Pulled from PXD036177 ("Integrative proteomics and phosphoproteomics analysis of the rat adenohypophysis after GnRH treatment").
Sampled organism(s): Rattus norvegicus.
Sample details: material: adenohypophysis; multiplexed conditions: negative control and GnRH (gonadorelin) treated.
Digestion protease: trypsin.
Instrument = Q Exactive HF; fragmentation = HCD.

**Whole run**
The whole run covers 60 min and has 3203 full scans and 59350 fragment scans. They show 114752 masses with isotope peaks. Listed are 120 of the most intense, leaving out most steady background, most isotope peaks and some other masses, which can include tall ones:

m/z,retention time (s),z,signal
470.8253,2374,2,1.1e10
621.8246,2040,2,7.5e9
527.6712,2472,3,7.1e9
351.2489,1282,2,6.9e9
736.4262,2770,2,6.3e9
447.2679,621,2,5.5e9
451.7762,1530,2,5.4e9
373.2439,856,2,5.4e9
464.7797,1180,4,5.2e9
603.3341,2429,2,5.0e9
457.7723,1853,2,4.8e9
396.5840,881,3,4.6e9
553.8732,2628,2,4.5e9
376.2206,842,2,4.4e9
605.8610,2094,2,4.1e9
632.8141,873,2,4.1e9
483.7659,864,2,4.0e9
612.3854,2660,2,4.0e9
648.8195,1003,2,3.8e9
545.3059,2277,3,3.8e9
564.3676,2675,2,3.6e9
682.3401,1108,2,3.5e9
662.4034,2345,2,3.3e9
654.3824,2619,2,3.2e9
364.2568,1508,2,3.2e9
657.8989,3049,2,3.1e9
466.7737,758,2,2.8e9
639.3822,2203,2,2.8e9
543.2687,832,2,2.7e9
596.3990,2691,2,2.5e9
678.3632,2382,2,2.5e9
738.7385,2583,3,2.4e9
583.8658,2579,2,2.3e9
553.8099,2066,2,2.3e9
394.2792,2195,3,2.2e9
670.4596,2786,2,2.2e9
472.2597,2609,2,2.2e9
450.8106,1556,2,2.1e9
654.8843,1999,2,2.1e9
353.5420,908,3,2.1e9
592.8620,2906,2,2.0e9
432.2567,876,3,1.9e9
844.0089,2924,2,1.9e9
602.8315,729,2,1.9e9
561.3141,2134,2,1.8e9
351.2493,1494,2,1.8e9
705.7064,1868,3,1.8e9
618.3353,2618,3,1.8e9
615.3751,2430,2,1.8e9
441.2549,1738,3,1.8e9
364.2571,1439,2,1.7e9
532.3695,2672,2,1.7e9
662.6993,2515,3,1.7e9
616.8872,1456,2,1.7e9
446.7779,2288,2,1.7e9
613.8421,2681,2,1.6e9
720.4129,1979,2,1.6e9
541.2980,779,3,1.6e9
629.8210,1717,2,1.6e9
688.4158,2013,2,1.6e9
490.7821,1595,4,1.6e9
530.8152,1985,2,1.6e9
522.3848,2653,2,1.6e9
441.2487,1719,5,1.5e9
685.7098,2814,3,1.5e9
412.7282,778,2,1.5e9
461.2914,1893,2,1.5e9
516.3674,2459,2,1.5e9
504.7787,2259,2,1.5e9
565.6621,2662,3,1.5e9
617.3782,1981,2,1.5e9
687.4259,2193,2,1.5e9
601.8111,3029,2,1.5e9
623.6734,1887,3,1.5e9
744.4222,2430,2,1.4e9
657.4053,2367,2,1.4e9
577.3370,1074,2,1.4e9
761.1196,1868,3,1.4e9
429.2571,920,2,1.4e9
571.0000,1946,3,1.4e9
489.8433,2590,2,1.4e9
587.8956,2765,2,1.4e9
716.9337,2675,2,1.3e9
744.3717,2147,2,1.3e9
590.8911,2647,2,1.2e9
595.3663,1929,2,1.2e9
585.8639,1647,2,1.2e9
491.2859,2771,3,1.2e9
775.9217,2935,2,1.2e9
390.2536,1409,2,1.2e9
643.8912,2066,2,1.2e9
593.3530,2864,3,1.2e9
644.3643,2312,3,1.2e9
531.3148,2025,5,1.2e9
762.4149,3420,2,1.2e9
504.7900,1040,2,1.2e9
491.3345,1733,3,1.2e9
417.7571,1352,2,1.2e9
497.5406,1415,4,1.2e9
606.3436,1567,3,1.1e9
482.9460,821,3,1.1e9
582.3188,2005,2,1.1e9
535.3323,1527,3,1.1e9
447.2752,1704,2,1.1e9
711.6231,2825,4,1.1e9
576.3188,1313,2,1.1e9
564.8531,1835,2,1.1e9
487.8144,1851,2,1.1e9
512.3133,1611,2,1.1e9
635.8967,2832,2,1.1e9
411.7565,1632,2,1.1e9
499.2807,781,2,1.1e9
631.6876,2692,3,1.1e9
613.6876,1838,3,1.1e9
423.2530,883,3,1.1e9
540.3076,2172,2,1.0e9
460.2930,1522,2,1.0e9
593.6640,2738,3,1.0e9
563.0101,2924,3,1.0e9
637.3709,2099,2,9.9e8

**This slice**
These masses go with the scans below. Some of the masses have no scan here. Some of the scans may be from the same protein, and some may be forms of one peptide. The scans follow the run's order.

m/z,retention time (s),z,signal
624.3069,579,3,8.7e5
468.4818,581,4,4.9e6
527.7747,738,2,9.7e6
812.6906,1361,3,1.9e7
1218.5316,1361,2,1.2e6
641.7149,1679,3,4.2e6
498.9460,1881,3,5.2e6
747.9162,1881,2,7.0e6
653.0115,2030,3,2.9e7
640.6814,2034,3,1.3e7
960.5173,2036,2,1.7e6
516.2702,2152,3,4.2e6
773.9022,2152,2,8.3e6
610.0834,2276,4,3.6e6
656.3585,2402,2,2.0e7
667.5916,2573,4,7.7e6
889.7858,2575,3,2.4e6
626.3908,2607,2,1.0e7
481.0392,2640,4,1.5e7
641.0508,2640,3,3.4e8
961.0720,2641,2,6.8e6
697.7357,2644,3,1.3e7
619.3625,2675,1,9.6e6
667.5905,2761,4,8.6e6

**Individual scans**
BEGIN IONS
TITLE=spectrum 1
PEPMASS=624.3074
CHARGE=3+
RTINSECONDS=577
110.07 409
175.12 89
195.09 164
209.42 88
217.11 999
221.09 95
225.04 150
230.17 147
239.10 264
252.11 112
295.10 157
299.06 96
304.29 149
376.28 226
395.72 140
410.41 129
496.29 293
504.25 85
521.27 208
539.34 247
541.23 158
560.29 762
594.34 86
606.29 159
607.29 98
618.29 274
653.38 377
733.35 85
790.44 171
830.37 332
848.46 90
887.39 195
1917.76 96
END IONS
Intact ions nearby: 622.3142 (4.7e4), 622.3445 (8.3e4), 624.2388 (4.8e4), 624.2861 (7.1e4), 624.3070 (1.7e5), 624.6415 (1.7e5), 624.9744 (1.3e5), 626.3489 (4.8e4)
Plausible peptides:
#1 (tmt)-C(cam)NNPN(deam)GHGHNYK(tmt) - 0.98
Protein: 6-pyruvoyl tetrahydrobiopterin synthase (Pts, P27213)
Ion assignments: {"110.07": "H immonium", "230.17": "whole tag", "252.11": "int GHG", "376.28": "y1", "395.72": "y4^2", "504.25": "b2", "521.27": "y7^2", "539.34": "y2", "541.23": "b8^2", "618.29": "b3", "653.38": "y3", "790.44": "y4", "830.37": "b5", "887.39": "b6"}

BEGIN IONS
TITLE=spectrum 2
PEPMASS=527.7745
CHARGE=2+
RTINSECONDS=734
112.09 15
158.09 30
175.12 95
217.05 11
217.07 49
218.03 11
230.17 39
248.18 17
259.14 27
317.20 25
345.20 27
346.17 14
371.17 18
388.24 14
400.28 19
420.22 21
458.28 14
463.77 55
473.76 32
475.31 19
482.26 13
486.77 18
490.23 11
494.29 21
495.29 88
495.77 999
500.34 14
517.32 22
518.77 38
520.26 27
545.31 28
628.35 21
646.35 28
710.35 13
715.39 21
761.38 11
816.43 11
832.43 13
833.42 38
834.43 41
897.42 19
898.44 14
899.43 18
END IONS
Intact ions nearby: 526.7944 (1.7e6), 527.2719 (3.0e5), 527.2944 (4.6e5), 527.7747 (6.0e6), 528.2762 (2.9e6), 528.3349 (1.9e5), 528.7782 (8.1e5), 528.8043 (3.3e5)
Plausible peptides:
#1 (tmt)-DLSM(ox)STR - 0.99
Protein: Zinc finger protein 330 (Zfp330, D3ZSN4)
Ion assignments: {"112.09": "R-NH3 immonium", "158.09": "y1-NH3", "175.12": "y1", "230.17": "whole tag", "259.14": "y2-NH3", "317.20": "a1", "345.20": "b1", "346.17": "y3-NH3", "458.28": "b2", "495.77": "precursor-CH4SO^2", "517.32": "a3", "518.77": "precursor-H2O^2", "545.31": "b3", "628.35": "b4-CH4SO", "646.35": "y6-CH4SO", "710.35": "y6", "715.39": "b5-CH4SO", "816.43": "b6-CH4SO"}

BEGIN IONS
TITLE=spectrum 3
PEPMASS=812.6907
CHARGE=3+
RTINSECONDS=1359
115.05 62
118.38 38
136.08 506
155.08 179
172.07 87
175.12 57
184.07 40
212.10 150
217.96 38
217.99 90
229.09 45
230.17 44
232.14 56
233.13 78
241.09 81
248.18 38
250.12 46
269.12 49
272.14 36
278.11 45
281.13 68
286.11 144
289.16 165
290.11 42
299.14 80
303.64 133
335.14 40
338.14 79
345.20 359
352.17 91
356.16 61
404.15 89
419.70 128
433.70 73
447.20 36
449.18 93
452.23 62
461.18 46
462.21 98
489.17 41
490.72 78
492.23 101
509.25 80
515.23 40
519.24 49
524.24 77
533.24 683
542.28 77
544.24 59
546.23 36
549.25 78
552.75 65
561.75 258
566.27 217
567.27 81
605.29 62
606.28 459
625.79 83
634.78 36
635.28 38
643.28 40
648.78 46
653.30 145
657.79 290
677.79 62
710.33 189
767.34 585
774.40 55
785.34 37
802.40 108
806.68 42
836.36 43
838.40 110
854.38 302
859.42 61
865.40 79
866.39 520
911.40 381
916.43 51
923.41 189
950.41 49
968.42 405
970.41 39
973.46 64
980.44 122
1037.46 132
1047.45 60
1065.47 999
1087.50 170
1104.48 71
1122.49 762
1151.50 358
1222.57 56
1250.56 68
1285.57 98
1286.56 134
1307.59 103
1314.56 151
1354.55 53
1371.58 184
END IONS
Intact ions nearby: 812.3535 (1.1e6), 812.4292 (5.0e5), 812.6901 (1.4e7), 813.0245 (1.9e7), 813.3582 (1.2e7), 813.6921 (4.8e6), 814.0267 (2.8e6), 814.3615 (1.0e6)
Plausible peptides:
#1 (tmt)-N(deam)M(ox)GGPYGGGNYGPGGSGGSGGYGGR - 0.99
Protein: Heterogeneous nuclear ribonucleoproteins A2/B1 (Hnrnpa2b1, A7VJC2)
Ion assignments: {"115.05": "int GG", "136.08": "Y immonium", "155.08": "int GP", "172.07": "int GN", "175.12": "y1", "212.10": "int GGP", "229.09": "int GGN", "230.17": "whole tag", "232.14": "y2", "250.12": "int NY-CO", "269.12": "int GPGG", "272.14": "y3-NH3", "278.11": "int NY", "286.11": "int GGGN", "289.16": "y3", "299.14": "int PGGS", "335.14": "int GNY", "345.20": "b1", "356.16": "int PGGSG", "447.20": "y11-H2O^2", "492.23": "b2", "509.25": "y5", "524.24": "y13-H2O^2", "533.24": "y13^2", "542.28": "b4-CH4SO", "546.23": "int PYGGGN", "549.25": "b3", "552.75": "y14-H2O^2", "561.75": "y14^2", "566.27": "y6", "606.28": "b4", "653.30": "y7", "710.33": "y8", "767.34": "y9", "802.40": "b6-CH4SO", "806.68": "precursor-H2O^3", "836.36": "y10-H2O", "838.40": "a6", "854.38": "y10", "866.39": "b6", "911.40": "y11", "923.41": "b7", "950.41": "y12-H2O", "968.42": "y12", "973.46": "b9-CH4SO", "980.44": "b8", "1037.46": "b9", "1065.47": "y13", "1087.50": "b10-CH4SO", "1104.48": "y14-H2O", "1122.49": "y14", "1151.50": "b10", "1250.56": "b11-CH4SO", "1285.57": "y15", "1307.59": "b12-CH4SO", "1314.56": "b11", "1371.58": "b12"}

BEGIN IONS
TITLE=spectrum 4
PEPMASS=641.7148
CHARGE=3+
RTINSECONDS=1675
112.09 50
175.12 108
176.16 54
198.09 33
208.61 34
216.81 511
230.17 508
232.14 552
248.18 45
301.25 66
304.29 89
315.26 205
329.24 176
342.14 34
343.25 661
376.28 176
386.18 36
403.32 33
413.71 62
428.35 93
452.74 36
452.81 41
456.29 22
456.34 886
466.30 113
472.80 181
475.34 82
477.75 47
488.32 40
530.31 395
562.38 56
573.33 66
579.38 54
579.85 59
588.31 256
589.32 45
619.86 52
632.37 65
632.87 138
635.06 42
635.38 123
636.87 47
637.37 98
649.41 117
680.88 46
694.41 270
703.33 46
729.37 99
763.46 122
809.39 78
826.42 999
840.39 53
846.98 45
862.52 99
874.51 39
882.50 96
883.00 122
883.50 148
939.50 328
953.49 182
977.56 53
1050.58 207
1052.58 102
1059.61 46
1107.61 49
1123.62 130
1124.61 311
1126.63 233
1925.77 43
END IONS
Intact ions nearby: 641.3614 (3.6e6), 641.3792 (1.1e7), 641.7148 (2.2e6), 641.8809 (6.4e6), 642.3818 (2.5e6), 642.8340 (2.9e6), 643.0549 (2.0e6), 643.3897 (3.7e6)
Plausible peptides: no peptide assigned
Part of the spectrum fits: (tmt)-K(tmt)ELDDVNSSVK(tmt)/3 at m/z 641.05, with y1 376.28, y2 475.34, y3 562.38, y4 649.41, y5 763.46, y6 862.52, b5 1059.61

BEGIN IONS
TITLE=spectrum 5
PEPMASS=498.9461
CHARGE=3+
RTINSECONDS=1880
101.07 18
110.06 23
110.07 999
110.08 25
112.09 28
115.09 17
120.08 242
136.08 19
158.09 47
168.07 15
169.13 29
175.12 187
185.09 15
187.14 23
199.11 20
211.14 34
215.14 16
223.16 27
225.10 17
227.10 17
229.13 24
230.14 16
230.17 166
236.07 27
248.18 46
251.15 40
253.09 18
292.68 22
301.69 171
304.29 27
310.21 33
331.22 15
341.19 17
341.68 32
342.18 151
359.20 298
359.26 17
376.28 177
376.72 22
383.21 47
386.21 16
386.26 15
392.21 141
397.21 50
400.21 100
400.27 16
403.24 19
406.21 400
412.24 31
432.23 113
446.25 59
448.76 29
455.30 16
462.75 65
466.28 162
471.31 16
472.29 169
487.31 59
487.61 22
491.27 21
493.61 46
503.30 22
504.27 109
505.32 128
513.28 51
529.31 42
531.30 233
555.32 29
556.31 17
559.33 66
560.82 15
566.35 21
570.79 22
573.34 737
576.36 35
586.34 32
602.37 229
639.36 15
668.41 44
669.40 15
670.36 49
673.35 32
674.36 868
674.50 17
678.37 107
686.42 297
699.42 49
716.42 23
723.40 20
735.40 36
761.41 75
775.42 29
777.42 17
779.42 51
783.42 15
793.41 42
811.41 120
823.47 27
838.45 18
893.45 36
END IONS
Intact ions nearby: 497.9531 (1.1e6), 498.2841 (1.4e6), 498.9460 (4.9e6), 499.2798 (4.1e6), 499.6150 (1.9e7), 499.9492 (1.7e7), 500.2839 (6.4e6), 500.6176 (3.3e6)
Plausible peptides:
#1 (tmt)-SDVFTNPEK(tmt) - 0.99
Protein: Exocyst complex component 5 (Exoc5, P97878)
Ion assignments: {"120.08": "F immonium", "230.17": "whole tag", "292.68": "y3-H2O^2", "301.69": "y3^2", "376.28": "y1", "432.23": "b2", "487.31": "y2-H2O", "503.30": "a3", "505.32": "y2", "531.30": "b3", "602.37": "y3", "678.37": "b4", "716.42": "y4", "761.41": "b5-H2O", "779.42": "b5", "893.45": "b6"}
Further peaks fit a co-eluting peptide: (tmt)-ESIDHLTIPSR/3 at m/z 499.61, with y1 175.12, y3 359.20, b2 446.25, y4 472.29, b3 559.33, y5 573.34, b4 674.36, y6 686.42, b5 811.41

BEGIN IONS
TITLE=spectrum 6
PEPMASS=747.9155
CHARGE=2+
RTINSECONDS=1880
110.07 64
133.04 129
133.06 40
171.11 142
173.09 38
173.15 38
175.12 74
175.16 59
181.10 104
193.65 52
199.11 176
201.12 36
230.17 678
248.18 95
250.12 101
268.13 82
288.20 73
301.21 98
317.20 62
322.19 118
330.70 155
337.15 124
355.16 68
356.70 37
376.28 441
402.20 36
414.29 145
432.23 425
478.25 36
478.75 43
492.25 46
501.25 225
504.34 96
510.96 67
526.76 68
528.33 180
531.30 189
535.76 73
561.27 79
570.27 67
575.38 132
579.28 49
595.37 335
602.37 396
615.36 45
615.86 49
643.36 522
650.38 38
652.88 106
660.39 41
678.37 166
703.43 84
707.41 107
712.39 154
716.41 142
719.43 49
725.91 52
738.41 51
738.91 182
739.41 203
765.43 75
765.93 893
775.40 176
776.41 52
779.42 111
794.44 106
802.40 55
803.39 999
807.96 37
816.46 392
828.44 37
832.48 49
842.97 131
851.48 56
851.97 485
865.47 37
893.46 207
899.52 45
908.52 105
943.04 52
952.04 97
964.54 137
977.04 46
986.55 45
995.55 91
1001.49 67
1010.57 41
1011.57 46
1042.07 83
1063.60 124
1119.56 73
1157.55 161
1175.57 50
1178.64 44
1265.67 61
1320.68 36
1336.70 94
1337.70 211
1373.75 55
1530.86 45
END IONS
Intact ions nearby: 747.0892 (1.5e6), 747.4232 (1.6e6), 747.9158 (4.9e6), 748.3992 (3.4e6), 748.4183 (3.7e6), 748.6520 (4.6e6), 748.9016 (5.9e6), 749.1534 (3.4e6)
Same neutral mass as scan 5, in a different charge state and at about the same time. The peaks in common include that scan's b2, b3, b4, b5, b6, y1, y3 and y4.
Plausible peptides:
#1 (tmt)-SDVFTNPEK(tmt) - 0.99
Protein: Exocyst complex component 5 (Exoc5, P97878)
Ion assignments: {"230.17": "whole tag", "317.20": "b1", "376.28": "y1", "432.23": "b2", "531.30": "b3", "602.37": "y3", "650.38": "a4", "678.37": "b4", "716.41": "y4", "738.91": "precursor-H2O^2", "739.41": "precursor-NH3^2", "779.42": "b5", "865.47": "a6", "893.46": "b6", "964.54": "y6", "1063.60": "y7", "1119.56": "b8", "1178.64": "y8"}
Further peaks fit a co-eluting peptide: (tmt)-AINDC(cam)PTSSLATPEDK(tmt)EQAQK(tmt)/4 at m/z 748.40, with b2 414.29, y2 504.34, b3 528.33, y3 575.38, b4 643.36, y4 703.43, b5 803.39, y5 832.48, b7 1001.49, b9 1175.57, y9 1530.86

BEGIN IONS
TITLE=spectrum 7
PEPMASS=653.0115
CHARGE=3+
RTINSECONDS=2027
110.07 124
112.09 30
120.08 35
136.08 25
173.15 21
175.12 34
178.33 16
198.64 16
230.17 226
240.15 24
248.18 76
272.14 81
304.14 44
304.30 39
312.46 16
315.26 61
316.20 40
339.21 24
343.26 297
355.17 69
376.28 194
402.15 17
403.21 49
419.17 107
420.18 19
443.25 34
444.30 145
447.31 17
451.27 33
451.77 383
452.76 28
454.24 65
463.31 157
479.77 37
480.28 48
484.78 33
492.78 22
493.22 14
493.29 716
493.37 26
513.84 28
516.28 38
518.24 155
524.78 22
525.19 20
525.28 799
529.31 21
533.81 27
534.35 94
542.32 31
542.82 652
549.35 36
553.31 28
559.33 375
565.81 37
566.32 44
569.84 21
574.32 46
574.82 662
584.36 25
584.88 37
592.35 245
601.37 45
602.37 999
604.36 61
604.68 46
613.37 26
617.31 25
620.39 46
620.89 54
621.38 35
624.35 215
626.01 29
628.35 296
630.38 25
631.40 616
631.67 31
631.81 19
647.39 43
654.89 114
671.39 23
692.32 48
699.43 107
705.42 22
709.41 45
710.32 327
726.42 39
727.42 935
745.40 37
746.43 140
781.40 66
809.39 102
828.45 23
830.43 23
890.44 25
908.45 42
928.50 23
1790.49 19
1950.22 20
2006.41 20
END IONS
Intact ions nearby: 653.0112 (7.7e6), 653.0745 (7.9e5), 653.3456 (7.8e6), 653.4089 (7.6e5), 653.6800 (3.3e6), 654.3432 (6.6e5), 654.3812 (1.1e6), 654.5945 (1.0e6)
Plausible peptides:
#1 (tmt)-LTDC(triox)VVM(ox)RDPASK(tmt) - 0.90
Protein: Heterogeneous nuclear ribonucleoproteins A2/B1 (Hnrnpa2b1, A7VJC2)
Ion assignments: {"112.09": "R-NH3 immonium", "230.17": "whole tag", "272.14": "int RD", "304.14": "int M(ox)R", "315.26": "a1", "316.20": "y4^2", "343.26": "b1", "376.28": "y1", "403.21": "int VM(ox)R", "419.17": "int M(ox)RD", "443.25": "y6-NH3^2", "444.30": "b2", "451.77": "y6^2", "463.31": "y2", "493.29": "y7-CH4SO^2", "516.28": "y7-H2O^2", "518.24": "int VM(ox)RD", "525.28": "y7^2", "534.35": "y3", "542.82": "y8-CH4SO^2", "559.33": "b3", "565.81": "y8-H2O^2", "566.32": "y8-H2O^2 M+1", "574.82": "y8^2", "592.35": "y9-CH4SO^2", "624.35": "y9^2", "631.40": "y4", "692.32": "b4-H2O", "710.32": "b4", "746.43": "y5", "781.40": "a5", "809.39": "b5"}

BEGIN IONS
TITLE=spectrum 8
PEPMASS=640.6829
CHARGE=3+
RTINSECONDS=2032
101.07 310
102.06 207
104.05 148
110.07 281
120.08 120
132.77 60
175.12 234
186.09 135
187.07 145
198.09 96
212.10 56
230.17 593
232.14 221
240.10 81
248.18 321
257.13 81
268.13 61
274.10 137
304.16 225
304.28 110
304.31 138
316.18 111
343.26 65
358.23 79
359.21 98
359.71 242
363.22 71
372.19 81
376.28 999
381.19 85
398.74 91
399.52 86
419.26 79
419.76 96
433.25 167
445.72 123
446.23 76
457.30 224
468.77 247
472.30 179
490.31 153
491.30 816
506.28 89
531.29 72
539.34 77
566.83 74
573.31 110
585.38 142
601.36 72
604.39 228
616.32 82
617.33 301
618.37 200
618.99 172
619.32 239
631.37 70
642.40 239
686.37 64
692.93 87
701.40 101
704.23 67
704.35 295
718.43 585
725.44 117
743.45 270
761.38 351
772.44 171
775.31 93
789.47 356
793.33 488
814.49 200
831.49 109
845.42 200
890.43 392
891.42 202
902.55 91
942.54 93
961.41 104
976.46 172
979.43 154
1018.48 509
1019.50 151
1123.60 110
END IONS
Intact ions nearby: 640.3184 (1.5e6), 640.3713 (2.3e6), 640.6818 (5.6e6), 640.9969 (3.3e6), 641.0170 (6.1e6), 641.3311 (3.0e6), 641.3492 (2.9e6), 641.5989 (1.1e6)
Plausible peptides:
#1 (tmt)-QVC(cam)SGEQLANLDK(tmt) - 0.99
Protein: Exocyst complex component 5 (Exoc5, P97878)
Ion assignments: {"101.07": "Q immonium", "102.06": "E immonium", "230.17": "whole tag", "274.10": "int SGE", "358.23": "b1", "359.71": "y4^2", "376.28": "y1", "457.30": "b2", "491.30": "y2", "604.39": "y3", "617.33": "b3", "701.40": "y4-NH3", "704.35": "b4", "718.43": "y4", "761.38": "b5", "772.44": "y5-NH3", "789.47": "y5", "890.43": "b6", "902.55": "y6", "1018.48": "b7"}

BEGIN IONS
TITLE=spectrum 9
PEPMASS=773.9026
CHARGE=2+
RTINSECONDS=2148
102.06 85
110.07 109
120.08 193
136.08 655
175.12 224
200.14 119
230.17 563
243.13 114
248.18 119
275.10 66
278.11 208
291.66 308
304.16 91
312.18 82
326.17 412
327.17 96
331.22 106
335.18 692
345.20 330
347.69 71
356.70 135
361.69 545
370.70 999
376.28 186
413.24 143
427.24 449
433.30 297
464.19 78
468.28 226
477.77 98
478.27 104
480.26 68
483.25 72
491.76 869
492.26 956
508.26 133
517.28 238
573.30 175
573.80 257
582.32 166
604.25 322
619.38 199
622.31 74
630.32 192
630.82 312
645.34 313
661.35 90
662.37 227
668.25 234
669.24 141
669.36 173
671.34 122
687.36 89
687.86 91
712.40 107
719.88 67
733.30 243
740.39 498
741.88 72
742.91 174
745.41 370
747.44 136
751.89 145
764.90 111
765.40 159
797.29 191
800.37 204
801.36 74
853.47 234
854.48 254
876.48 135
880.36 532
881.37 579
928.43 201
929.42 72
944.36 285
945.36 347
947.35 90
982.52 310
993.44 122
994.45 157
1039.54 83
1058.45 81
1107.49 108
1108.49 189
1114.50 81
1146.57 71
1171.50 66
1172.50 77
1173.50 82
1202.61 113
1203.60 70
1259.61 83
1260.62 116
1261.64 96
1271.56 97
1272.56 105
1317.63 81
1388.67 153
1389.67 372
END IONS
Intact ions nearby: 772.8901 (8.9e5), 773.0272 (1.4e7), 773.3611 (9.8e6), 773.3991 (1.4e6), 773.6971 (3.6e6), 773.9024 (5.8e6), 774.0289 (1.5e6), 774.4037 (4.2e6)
Plausible peptides:
#1 (tmt)-N(deam)YYEQWGK(tmt) - 0.90
Protein: Heterogeneous nuclear ribonucleoproteins A2/B1 (Hnrnpa2b1, A7VJC2)
Ion assignments: {"102.06": "E immonium", "136.08": "Y immonium", "230.17": "whole tag", "345.20": "b1", "376.28": "y1", "433.30": "y2", "480.26": "a2", "508.26": "b2", "619.38": "y3", "671.34": "b3", "747.44": "y4", "764.90": "precursor-H2O^2", "765.40": "precursor-NH3^2", "800.37": "b4", "876.48": "y5", "928.43": "b5", "1039.54": "y6", "1114.50": "b6", "1202.61": "y7"}

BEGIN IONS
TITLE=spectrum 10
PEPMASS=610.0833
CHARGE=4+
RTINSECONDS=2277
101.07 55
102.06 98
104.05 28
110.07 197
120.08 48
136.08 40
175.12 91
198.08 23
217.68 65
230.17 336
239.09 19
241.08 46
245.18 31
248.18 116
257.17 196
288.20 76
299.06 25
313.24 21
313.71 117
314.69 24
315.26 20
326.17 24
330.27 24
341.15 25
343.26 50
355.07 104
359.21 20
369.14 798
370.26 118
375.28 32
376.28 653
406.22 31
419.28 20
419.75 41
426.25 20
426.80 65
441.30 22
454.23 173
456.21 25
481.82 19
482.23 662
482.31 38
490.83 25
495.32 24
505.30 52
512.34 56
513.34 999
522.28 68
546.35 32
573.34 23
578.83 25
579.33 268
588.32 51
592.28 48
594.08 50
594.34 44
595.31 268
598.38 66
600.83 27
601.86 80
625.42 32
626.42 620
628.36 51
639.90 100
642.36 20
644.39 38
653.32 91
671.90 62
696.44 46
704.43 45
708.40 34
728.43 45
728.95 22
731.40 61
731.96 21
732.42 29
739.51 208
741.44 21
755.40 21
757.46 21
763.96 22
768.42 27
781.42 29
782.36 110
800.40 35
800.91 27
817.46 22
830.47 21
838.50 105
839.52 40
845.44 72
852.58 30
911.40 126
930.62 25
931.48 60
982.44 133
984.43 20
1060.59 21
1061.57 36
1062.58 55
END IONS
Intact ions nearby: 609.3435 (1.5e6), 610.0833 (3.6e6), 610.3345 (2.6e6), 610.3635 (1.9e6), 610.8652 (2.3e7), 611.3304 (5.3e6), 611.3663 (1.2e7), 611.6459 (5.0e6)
Plausible peptides:
#1 (tmt)-EYMEEAIM(ox)K(tmt)PLDHK(tmt) - 0.99
Protein: 6-pyruvoyl tetrahydrobiopterin synthase (Pts, P27213)
Ion assignments: {"102.06": "E immonium", "104.05": "M immonium", "110.07": "H immonium", "136.08": "Y immonium", "230.17": "whole tag", "257.17": "y2^2", "314.69": "y3^2", "326.17": "int PLD", "359.21": "b1", "376.28": "y1", "419.75": "y5^2", "495.32": "y2-H2O", "513.34": "y2", "522.28": "b2", "594.08": "precursor-CH4SO^4", "594.34": "precursor-CH4SO^4 M+1", "598.38": "y6^2", "628.36": "y3", "639.90": "y7-CH4SO^2", "653.32": "b3", "671.90": "y7^2", "696.44": "y8-CH4SO^2", "728.43": "y8^2", "731.96": "y9-CH4SO^2", "741.44": "y4", "763.96": "y9^2", "782.36": "b4", "838.50": "y5", "911.40": "b5", "982.44": "b6"}

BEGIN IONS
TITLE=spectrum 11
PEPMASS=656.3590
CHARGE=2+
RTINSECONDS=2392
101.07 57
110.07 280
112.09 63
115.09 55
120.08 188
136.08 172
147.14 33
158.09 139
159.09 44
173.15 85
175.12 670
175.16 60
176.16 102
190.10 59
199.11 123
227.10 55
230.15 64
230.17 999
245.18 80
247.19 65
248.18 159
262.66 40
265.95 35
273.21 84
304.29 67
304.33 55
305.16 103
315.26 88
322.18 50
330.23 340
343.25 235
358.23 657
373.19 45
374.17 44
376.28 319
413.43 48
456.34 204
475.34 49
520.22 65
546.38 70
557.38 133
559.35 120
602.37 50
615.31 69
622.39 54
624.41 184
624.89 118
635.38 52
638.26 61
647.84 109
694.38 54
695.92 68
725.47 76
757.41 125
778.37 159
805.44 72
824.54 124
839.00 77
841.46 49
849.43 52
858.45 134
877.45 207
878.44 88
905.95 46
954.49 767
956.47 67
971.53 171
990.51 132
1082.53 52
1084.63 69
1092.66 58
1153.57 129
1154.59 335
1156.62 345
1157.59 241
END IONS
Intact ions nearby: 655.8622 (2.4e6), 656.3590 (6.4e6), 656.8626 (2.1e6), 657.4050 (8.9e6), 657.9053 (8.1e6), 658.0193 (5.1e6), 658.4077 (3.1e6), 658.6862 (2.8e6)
Plausible peptides:
#1 (tmt)-QPC(cam)YVLFR - 0.99
Protein: Twinfilin-1 (Twf1, Q5RJR2)
Ion assignments: {"101.07": "Q immonium", "112.09": "R-NH3 immonium", "120.08": "F immonium", "136.08": "Y immonium", "158.09": "y1-NH3", "175.12": "y1", "230.17": "whole tag", "305.16": "y2-NH3", "322.18": "y2", "330.23": "a1", "358.23": "b1", "520.22": "int PC(cam)YV", "615.31": "b3", "647.84": "precursor-NH3^2", "778.37": "b4", "877.45": "b5", "954.49": "y7", "990.51": "b6"}

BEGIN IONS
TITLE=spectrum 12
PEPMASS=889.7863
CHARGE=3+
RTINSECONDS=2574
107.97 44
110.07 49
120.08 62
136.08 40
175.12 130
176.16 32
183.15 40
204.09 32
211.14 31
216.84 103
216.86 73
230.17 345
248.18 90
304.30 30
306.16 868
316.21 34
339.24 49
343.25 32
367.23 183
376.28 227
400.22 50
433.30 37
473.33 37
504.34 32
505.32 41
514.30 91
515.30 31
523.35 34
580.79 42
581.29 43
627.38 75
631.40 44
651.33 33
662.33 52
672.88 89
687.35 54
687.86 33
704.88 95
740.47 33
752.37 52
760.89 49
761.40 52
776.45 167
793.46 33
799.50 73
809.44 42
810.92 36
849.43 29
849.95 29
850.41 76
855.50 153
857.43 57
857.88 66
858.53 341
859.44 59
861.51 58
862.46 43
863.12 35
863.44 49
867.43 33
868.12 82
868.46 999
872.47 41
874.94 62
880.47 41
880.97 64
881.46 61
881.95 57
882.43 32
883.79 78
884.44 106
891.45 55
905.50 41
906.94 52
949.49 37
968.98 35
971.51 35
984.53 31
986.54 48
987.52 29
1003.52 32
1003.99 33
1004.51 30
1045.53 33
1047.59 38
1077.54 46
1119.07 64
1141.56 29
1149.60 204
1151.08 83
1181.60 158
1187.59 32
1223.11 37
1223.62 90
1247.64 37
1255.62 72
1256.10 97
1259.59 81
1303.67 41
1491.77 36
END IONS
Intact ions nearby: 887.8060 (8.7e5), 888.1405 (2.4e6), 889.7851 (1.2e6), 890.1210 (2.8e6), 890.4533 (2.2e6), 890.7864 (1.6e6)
Plausible peptides:
#1 (tmt)-HFILDEC(cam)DK(tmt)M(ox)LEQLDMR - 0.99
Protein: Spliceosome RNA helicase Ddx39b (Ddx39b, Q63413)
Ion assignments: {"110.07": "H immonium", "120.08": "F immonium", "175.12": "y1", "230.17": "whole tag", "306.16": "y2", "339.24": "a1", "367.23": "b1", "514.30": "b2", "627.38": "b3", "662.33": "y5", "672.88": "y9-CH4SO^2", "704.88": "y9^2", "740.47": "b4", "855.50": "b5", "868.46": "precursor-CH4SO^3", "874.94": "y12-CH4SO^2", "883.79": "precursor-H2O^3", "906.94": "y12^2", "984.53": "b6", "1003.52": "b12^2", "1045.53": "y15-CH4SO^2", "1077.54": "y15^2", "1119.07": "y16-CH4SO^2", "1151.08": "y16^2", "1181.60": "b15^2", "1259.59": "b8"}

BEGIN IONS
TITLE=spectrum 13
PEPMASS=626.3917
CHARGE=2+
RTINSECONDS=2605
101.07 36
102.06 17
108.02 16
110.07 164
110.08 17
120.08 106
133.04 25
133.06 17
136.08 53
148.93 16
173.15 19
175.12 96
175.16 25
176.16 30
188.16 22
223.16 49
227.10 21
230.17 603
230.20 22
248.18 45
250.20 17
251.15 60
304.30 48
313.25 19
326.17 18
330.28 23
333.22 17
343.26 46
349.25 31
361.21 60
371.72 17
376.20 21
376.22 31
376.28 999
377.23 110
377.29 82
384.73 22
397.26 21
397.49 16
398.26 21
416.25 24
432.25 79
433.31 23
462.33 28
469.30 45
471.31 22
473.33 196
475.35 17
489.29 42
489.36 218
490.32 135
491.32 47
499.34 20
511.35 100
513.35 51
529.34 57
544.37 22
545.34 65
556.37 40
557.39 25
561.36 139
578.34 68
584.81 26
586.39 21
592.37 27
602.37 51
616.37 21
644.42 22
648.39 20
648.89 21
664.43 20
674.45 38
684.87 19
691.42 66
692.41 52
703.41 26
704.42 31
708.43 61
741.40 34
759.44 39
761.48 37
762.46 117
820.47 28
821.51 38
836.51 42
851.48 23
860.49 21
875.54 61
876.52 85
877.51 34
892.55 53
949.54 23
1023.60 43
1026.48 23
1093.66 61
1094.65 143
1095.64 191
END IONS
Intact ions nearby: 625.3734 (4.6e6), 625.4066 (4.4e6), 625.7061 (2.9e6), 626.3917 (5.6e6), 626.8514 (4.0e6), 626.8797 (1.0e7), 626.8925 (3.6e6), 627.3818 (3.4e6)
Plausible peptides:
#1 (tmt)-FIALSDK(tmt) - 0.95
Protein: NAD-dependent protein deacetylase sirtuin-1 (Sirt1, A0A0G2JZ79)
Ion assignments: {"120.08": "F immonium", "230.17": "whole tag", "349.25": "a1", "376.28": "y1", "377.23": "b1", "462.33": "a2", "490.32": "b2", "561.36": "b3", "578.34": "y3", "674.45": "b4", "691.42": "y4", "761.48": "b5", "762.46": "y5", "875.54": "y6", "876.52": "b6"}

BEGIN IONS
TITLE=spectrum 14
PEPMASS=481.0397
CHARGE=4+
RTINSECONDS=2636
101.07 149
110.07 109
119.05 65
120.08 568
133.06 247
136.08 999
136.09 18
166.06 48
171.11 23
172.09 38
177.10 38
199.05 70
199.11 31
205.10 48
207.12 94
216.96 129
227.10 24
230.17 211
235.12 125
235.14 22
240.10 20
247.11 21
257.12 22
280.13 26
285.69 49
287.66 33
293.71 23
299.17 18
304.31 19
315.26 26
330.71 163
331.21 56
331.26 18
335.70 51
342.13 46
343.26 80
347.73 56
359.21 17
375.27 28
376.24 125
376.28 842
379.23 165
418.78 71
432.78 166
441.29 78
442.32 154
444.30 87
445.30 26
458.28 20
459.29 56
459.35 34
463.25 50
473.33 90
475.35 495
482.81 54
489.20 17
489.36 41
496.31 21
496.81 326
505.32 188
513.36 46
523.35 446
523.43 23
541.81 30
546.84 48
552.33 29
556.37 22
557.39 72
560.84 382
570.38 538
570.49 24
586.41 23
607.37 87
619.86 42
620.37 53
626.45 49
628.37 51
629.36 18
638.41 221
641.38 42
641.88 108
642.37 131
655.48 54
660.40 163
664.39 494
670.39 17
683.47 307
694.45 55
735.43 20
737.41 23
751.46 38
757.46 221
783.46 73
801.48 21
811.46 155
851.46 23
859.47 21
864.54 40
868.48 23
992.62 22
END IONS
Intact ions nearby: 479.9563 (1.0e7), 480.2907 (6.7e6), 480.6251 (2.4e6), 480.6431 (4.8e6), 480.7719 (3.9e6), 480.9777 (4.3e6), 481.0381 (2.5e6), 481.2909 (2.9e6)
Plausible peptides:
#1 (tmt)-LTLHGLQQYYVK(tmt) - 0.99
Protein: Spliceosome RNA helicase Ddx39b (Ddx39b, Q63413) (or a close relative)
Ion assignments: {"101.07": "Q immonium", "110.07": "H immonium", "136.08": "Y immonium", "230.17": "whole tag", "299.17": "int GLQ", "315.26": "a1", "343.26": "b1", "347.73": "b4^2", "376.24": "b5^2", "376.28": "y1", "432.78": "b6^2", "444.30": "b2", "475.35": "y2", "496.81": "b7^2", "552.33": "b8-NH3^2", "557.39": "b3", "560.84": "b8^2", "638.41": "y3", "642.37": "b9^2", "694.45": "b4", "751.46": "b5", "783.46": "y4-H2O", "801.48": "y4", "864.54": "b6", "992.62": "b7"}
Further peaks fit a co-eluting peptide: (tmt)-LVQIPHFK(tmt)/3 at m/z 480.64, with b2 442.32, y2 523.35, b3 570.38, y3 660.40, b4 683.47, y4 757.46

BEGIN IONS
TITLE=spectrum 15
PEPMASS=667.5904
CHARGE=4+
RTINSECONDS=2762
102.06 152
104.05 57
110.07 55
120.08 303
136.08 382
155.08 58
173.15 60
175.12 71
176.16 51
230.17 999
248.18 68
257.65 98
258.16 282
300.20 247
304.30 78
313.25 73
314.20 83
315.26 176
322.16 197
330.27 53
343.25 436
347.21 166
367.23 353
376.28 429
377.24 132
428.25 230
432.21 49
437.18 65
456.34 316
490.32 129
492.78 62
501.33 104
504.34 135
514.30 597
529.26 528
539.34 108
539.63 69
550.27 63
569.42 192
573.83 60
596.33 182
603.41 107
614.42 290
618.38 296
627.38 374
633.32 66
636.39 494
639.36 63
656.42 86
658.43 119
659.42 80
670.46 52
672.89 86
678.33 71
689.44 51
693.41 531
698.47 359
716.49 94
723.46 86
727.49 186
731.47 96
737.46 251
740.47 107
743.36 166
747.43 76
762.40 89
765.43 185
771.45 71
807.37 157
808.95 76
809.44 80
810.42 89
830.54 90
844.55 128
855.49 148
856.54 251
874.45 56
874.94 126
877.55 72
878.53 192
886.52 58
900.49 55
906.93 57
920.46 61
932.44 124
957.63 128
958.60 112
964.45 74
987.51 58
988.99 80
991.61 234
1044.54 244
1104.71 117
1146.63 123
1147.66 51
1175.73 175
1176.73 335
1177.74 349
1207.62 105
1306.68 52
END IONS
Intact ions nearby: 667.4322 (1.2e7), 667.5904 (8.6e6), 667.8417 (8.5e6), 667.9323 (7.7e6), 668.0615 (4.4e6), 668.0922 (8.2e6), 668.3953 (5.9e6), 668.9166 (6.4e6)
The same neutral mass as scan 12, at another charge, but 3 min later. A modification may sit on another residue here, which would move the fragments between the two sites. Recurring here: that scan's b1, b2, b3, b4, b5, y1 and y12^2.
Plausible peptides:
#1 (tmt)-HFILDEC(cam)DK(tmt)MLEQLDM(ox)R - 0.99
Protein: Spliceosome RNA helicase Ddx39b (Ddx39b, Q63413)
Ion assignments: {"102.06": "E immonium", "104.05": "M immonium", "110.07": "H immonium", "120.08": "F immonium", "175.12": "y1", "230.17": "whole tag", "257.65": "b2^2", "258.16": "y2-CH4SO", "314.20": "b3^2", "322.16": "y2", "367.23": "b1", "428.25": "b5^2", "437.18": "y3", "492.78": "b6^2", "514.30": "b2", "539.63": "b9^3", "550.27": "y4", "627.38": "b3", "633.32": "int C(cam)DK(tmt)", "678.33": "y5", "740.47": "b4", "762.40": "y10^2", "807.37": "y6", "808.95": "b9^2", "855.49": "b5", "874.45": "b10^2", "874.94": "y12-CH4SO^2", "906.93": "y12^2", "920.46": "y7", "932.44": "y13-CH4SO^2", "964.45": "y13^2"}

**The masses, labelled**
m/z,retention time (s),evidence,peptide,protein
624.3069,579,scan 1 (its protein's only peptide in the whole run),(tmt)-C(cam)NNPN(deam)GHGHNYK(tmt),Pts (rests on one peptide)
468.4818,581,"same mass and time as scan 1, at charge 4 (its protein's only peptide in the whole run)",(tmt)-C(cam)NNPN(deam)GHGHNYK(tmt),Pts (rests on one peptide)
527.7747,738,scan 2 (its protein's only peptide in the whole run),(tmt)-DLSM(ox)STR,Zfp330 (rests on one peptide)
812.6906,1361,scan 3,(tmt)-N(deam)M(ox)GGPYGGGNYGPGGSGGSGGYGGR,Hnrnpa2b1
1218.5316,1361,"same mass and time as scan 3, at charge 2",(tmt)-N(deam)M(ox)GGPYGGGNYGPGGSGGSGGYGGR,Hnrnpa2b1
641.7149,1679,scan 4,unlabelled,-
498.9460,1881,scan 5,(tmt)-SDVFTNPEK(tmt),Exoc5
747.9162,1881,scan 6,(tmt)-SDVFTNPEK(tmt),Exoc5
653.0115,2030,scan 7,(tmt)-LTDC(triox)VVM(ox)RDPASK(tmt),Hnrnpa2b1
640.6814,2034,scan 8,(tmt)-QVC(cam)SGEQLANLDK(tmt),Exoc5
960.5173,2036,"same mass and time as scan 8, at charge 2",(tmt)-QVC(cam)SGEQLANLDK(tmt),Exoc5
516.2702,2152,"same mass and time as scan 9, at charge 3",(tmt)-N(deam)YYEQWGK(tmt),Hnrnpa2b1
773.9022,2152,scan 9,(tmt)-N(deam)YYEQWGK(tmt),Hnrnpa2b1
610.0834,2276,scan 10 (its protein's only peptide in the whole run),(tmt)-EYMEEAIM(ox)K(tmt)PLDHK(tmt),Pts (rests on one peptide)
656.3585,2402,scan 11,(tmt)-QPC(cam)YVLFR,Twf1
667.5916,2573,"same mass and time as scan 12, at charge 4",(tmt)-HFILDEC(cam)DK(tmt)M(ox)LEQLDMR,Ddx39b
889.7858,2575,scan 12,(tmt)-HFILDEC(cam)DK(tmt)M(ox)LEQLDMR,Ddx39b
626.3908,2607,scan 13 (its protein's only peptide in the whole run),(tmt)-FIALSDK(tmt),Sirt1 (rests on one peptide)
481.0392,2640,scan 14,(tmt)-LTLHGLQQYYVK(tmt),Ddx39b (or a close relative)
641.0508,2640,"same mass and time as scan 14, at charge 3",(tmt)-LTLHGLQQYYVK(tmt),Ddx39b (or a close relative)
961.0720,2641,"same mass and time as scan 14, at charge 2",(tmt)-LTLHGLQQYYVK(tmt),Ddx39b (or a close relative)
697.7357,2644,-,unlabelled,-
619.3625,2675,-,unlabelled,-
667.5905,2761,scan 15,(tmt)-HFILDEC(cam)DK(tmt)MLEQLDM(ox)R,Ddx39b

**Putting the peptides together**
- Scans 1 and 10: 2 peptides of 6-pyruvoyl tetrahydrobiopterin synthase (Pts, P27213). These scans cover residues 42-53 and 77-90 of its 144 residues.
- Scans 3, 7 and 9: 3 peptides of Heterogeneous nuclear ribonucleoproteins A2/B1 (Hnrnpa2b1, A7VJC2). These scans cover residues 39-59 and 326-350 of its 353 residues.
- Scans 5, 6 and 8: 2 peptides of Exocyst complex component 5 (Exoc5, P97878). These scans cover residues 147-155 and 673-685 of its 708 residues.
- Scans 12, 14 and 15: 2 peptides of Spliceosome RNA helicase Ddx39b (Ddx39b, Q63413). These scans cover residues 192-208 and 257-268 of its 428 residues. 1 of the peptides could also come from a close relative.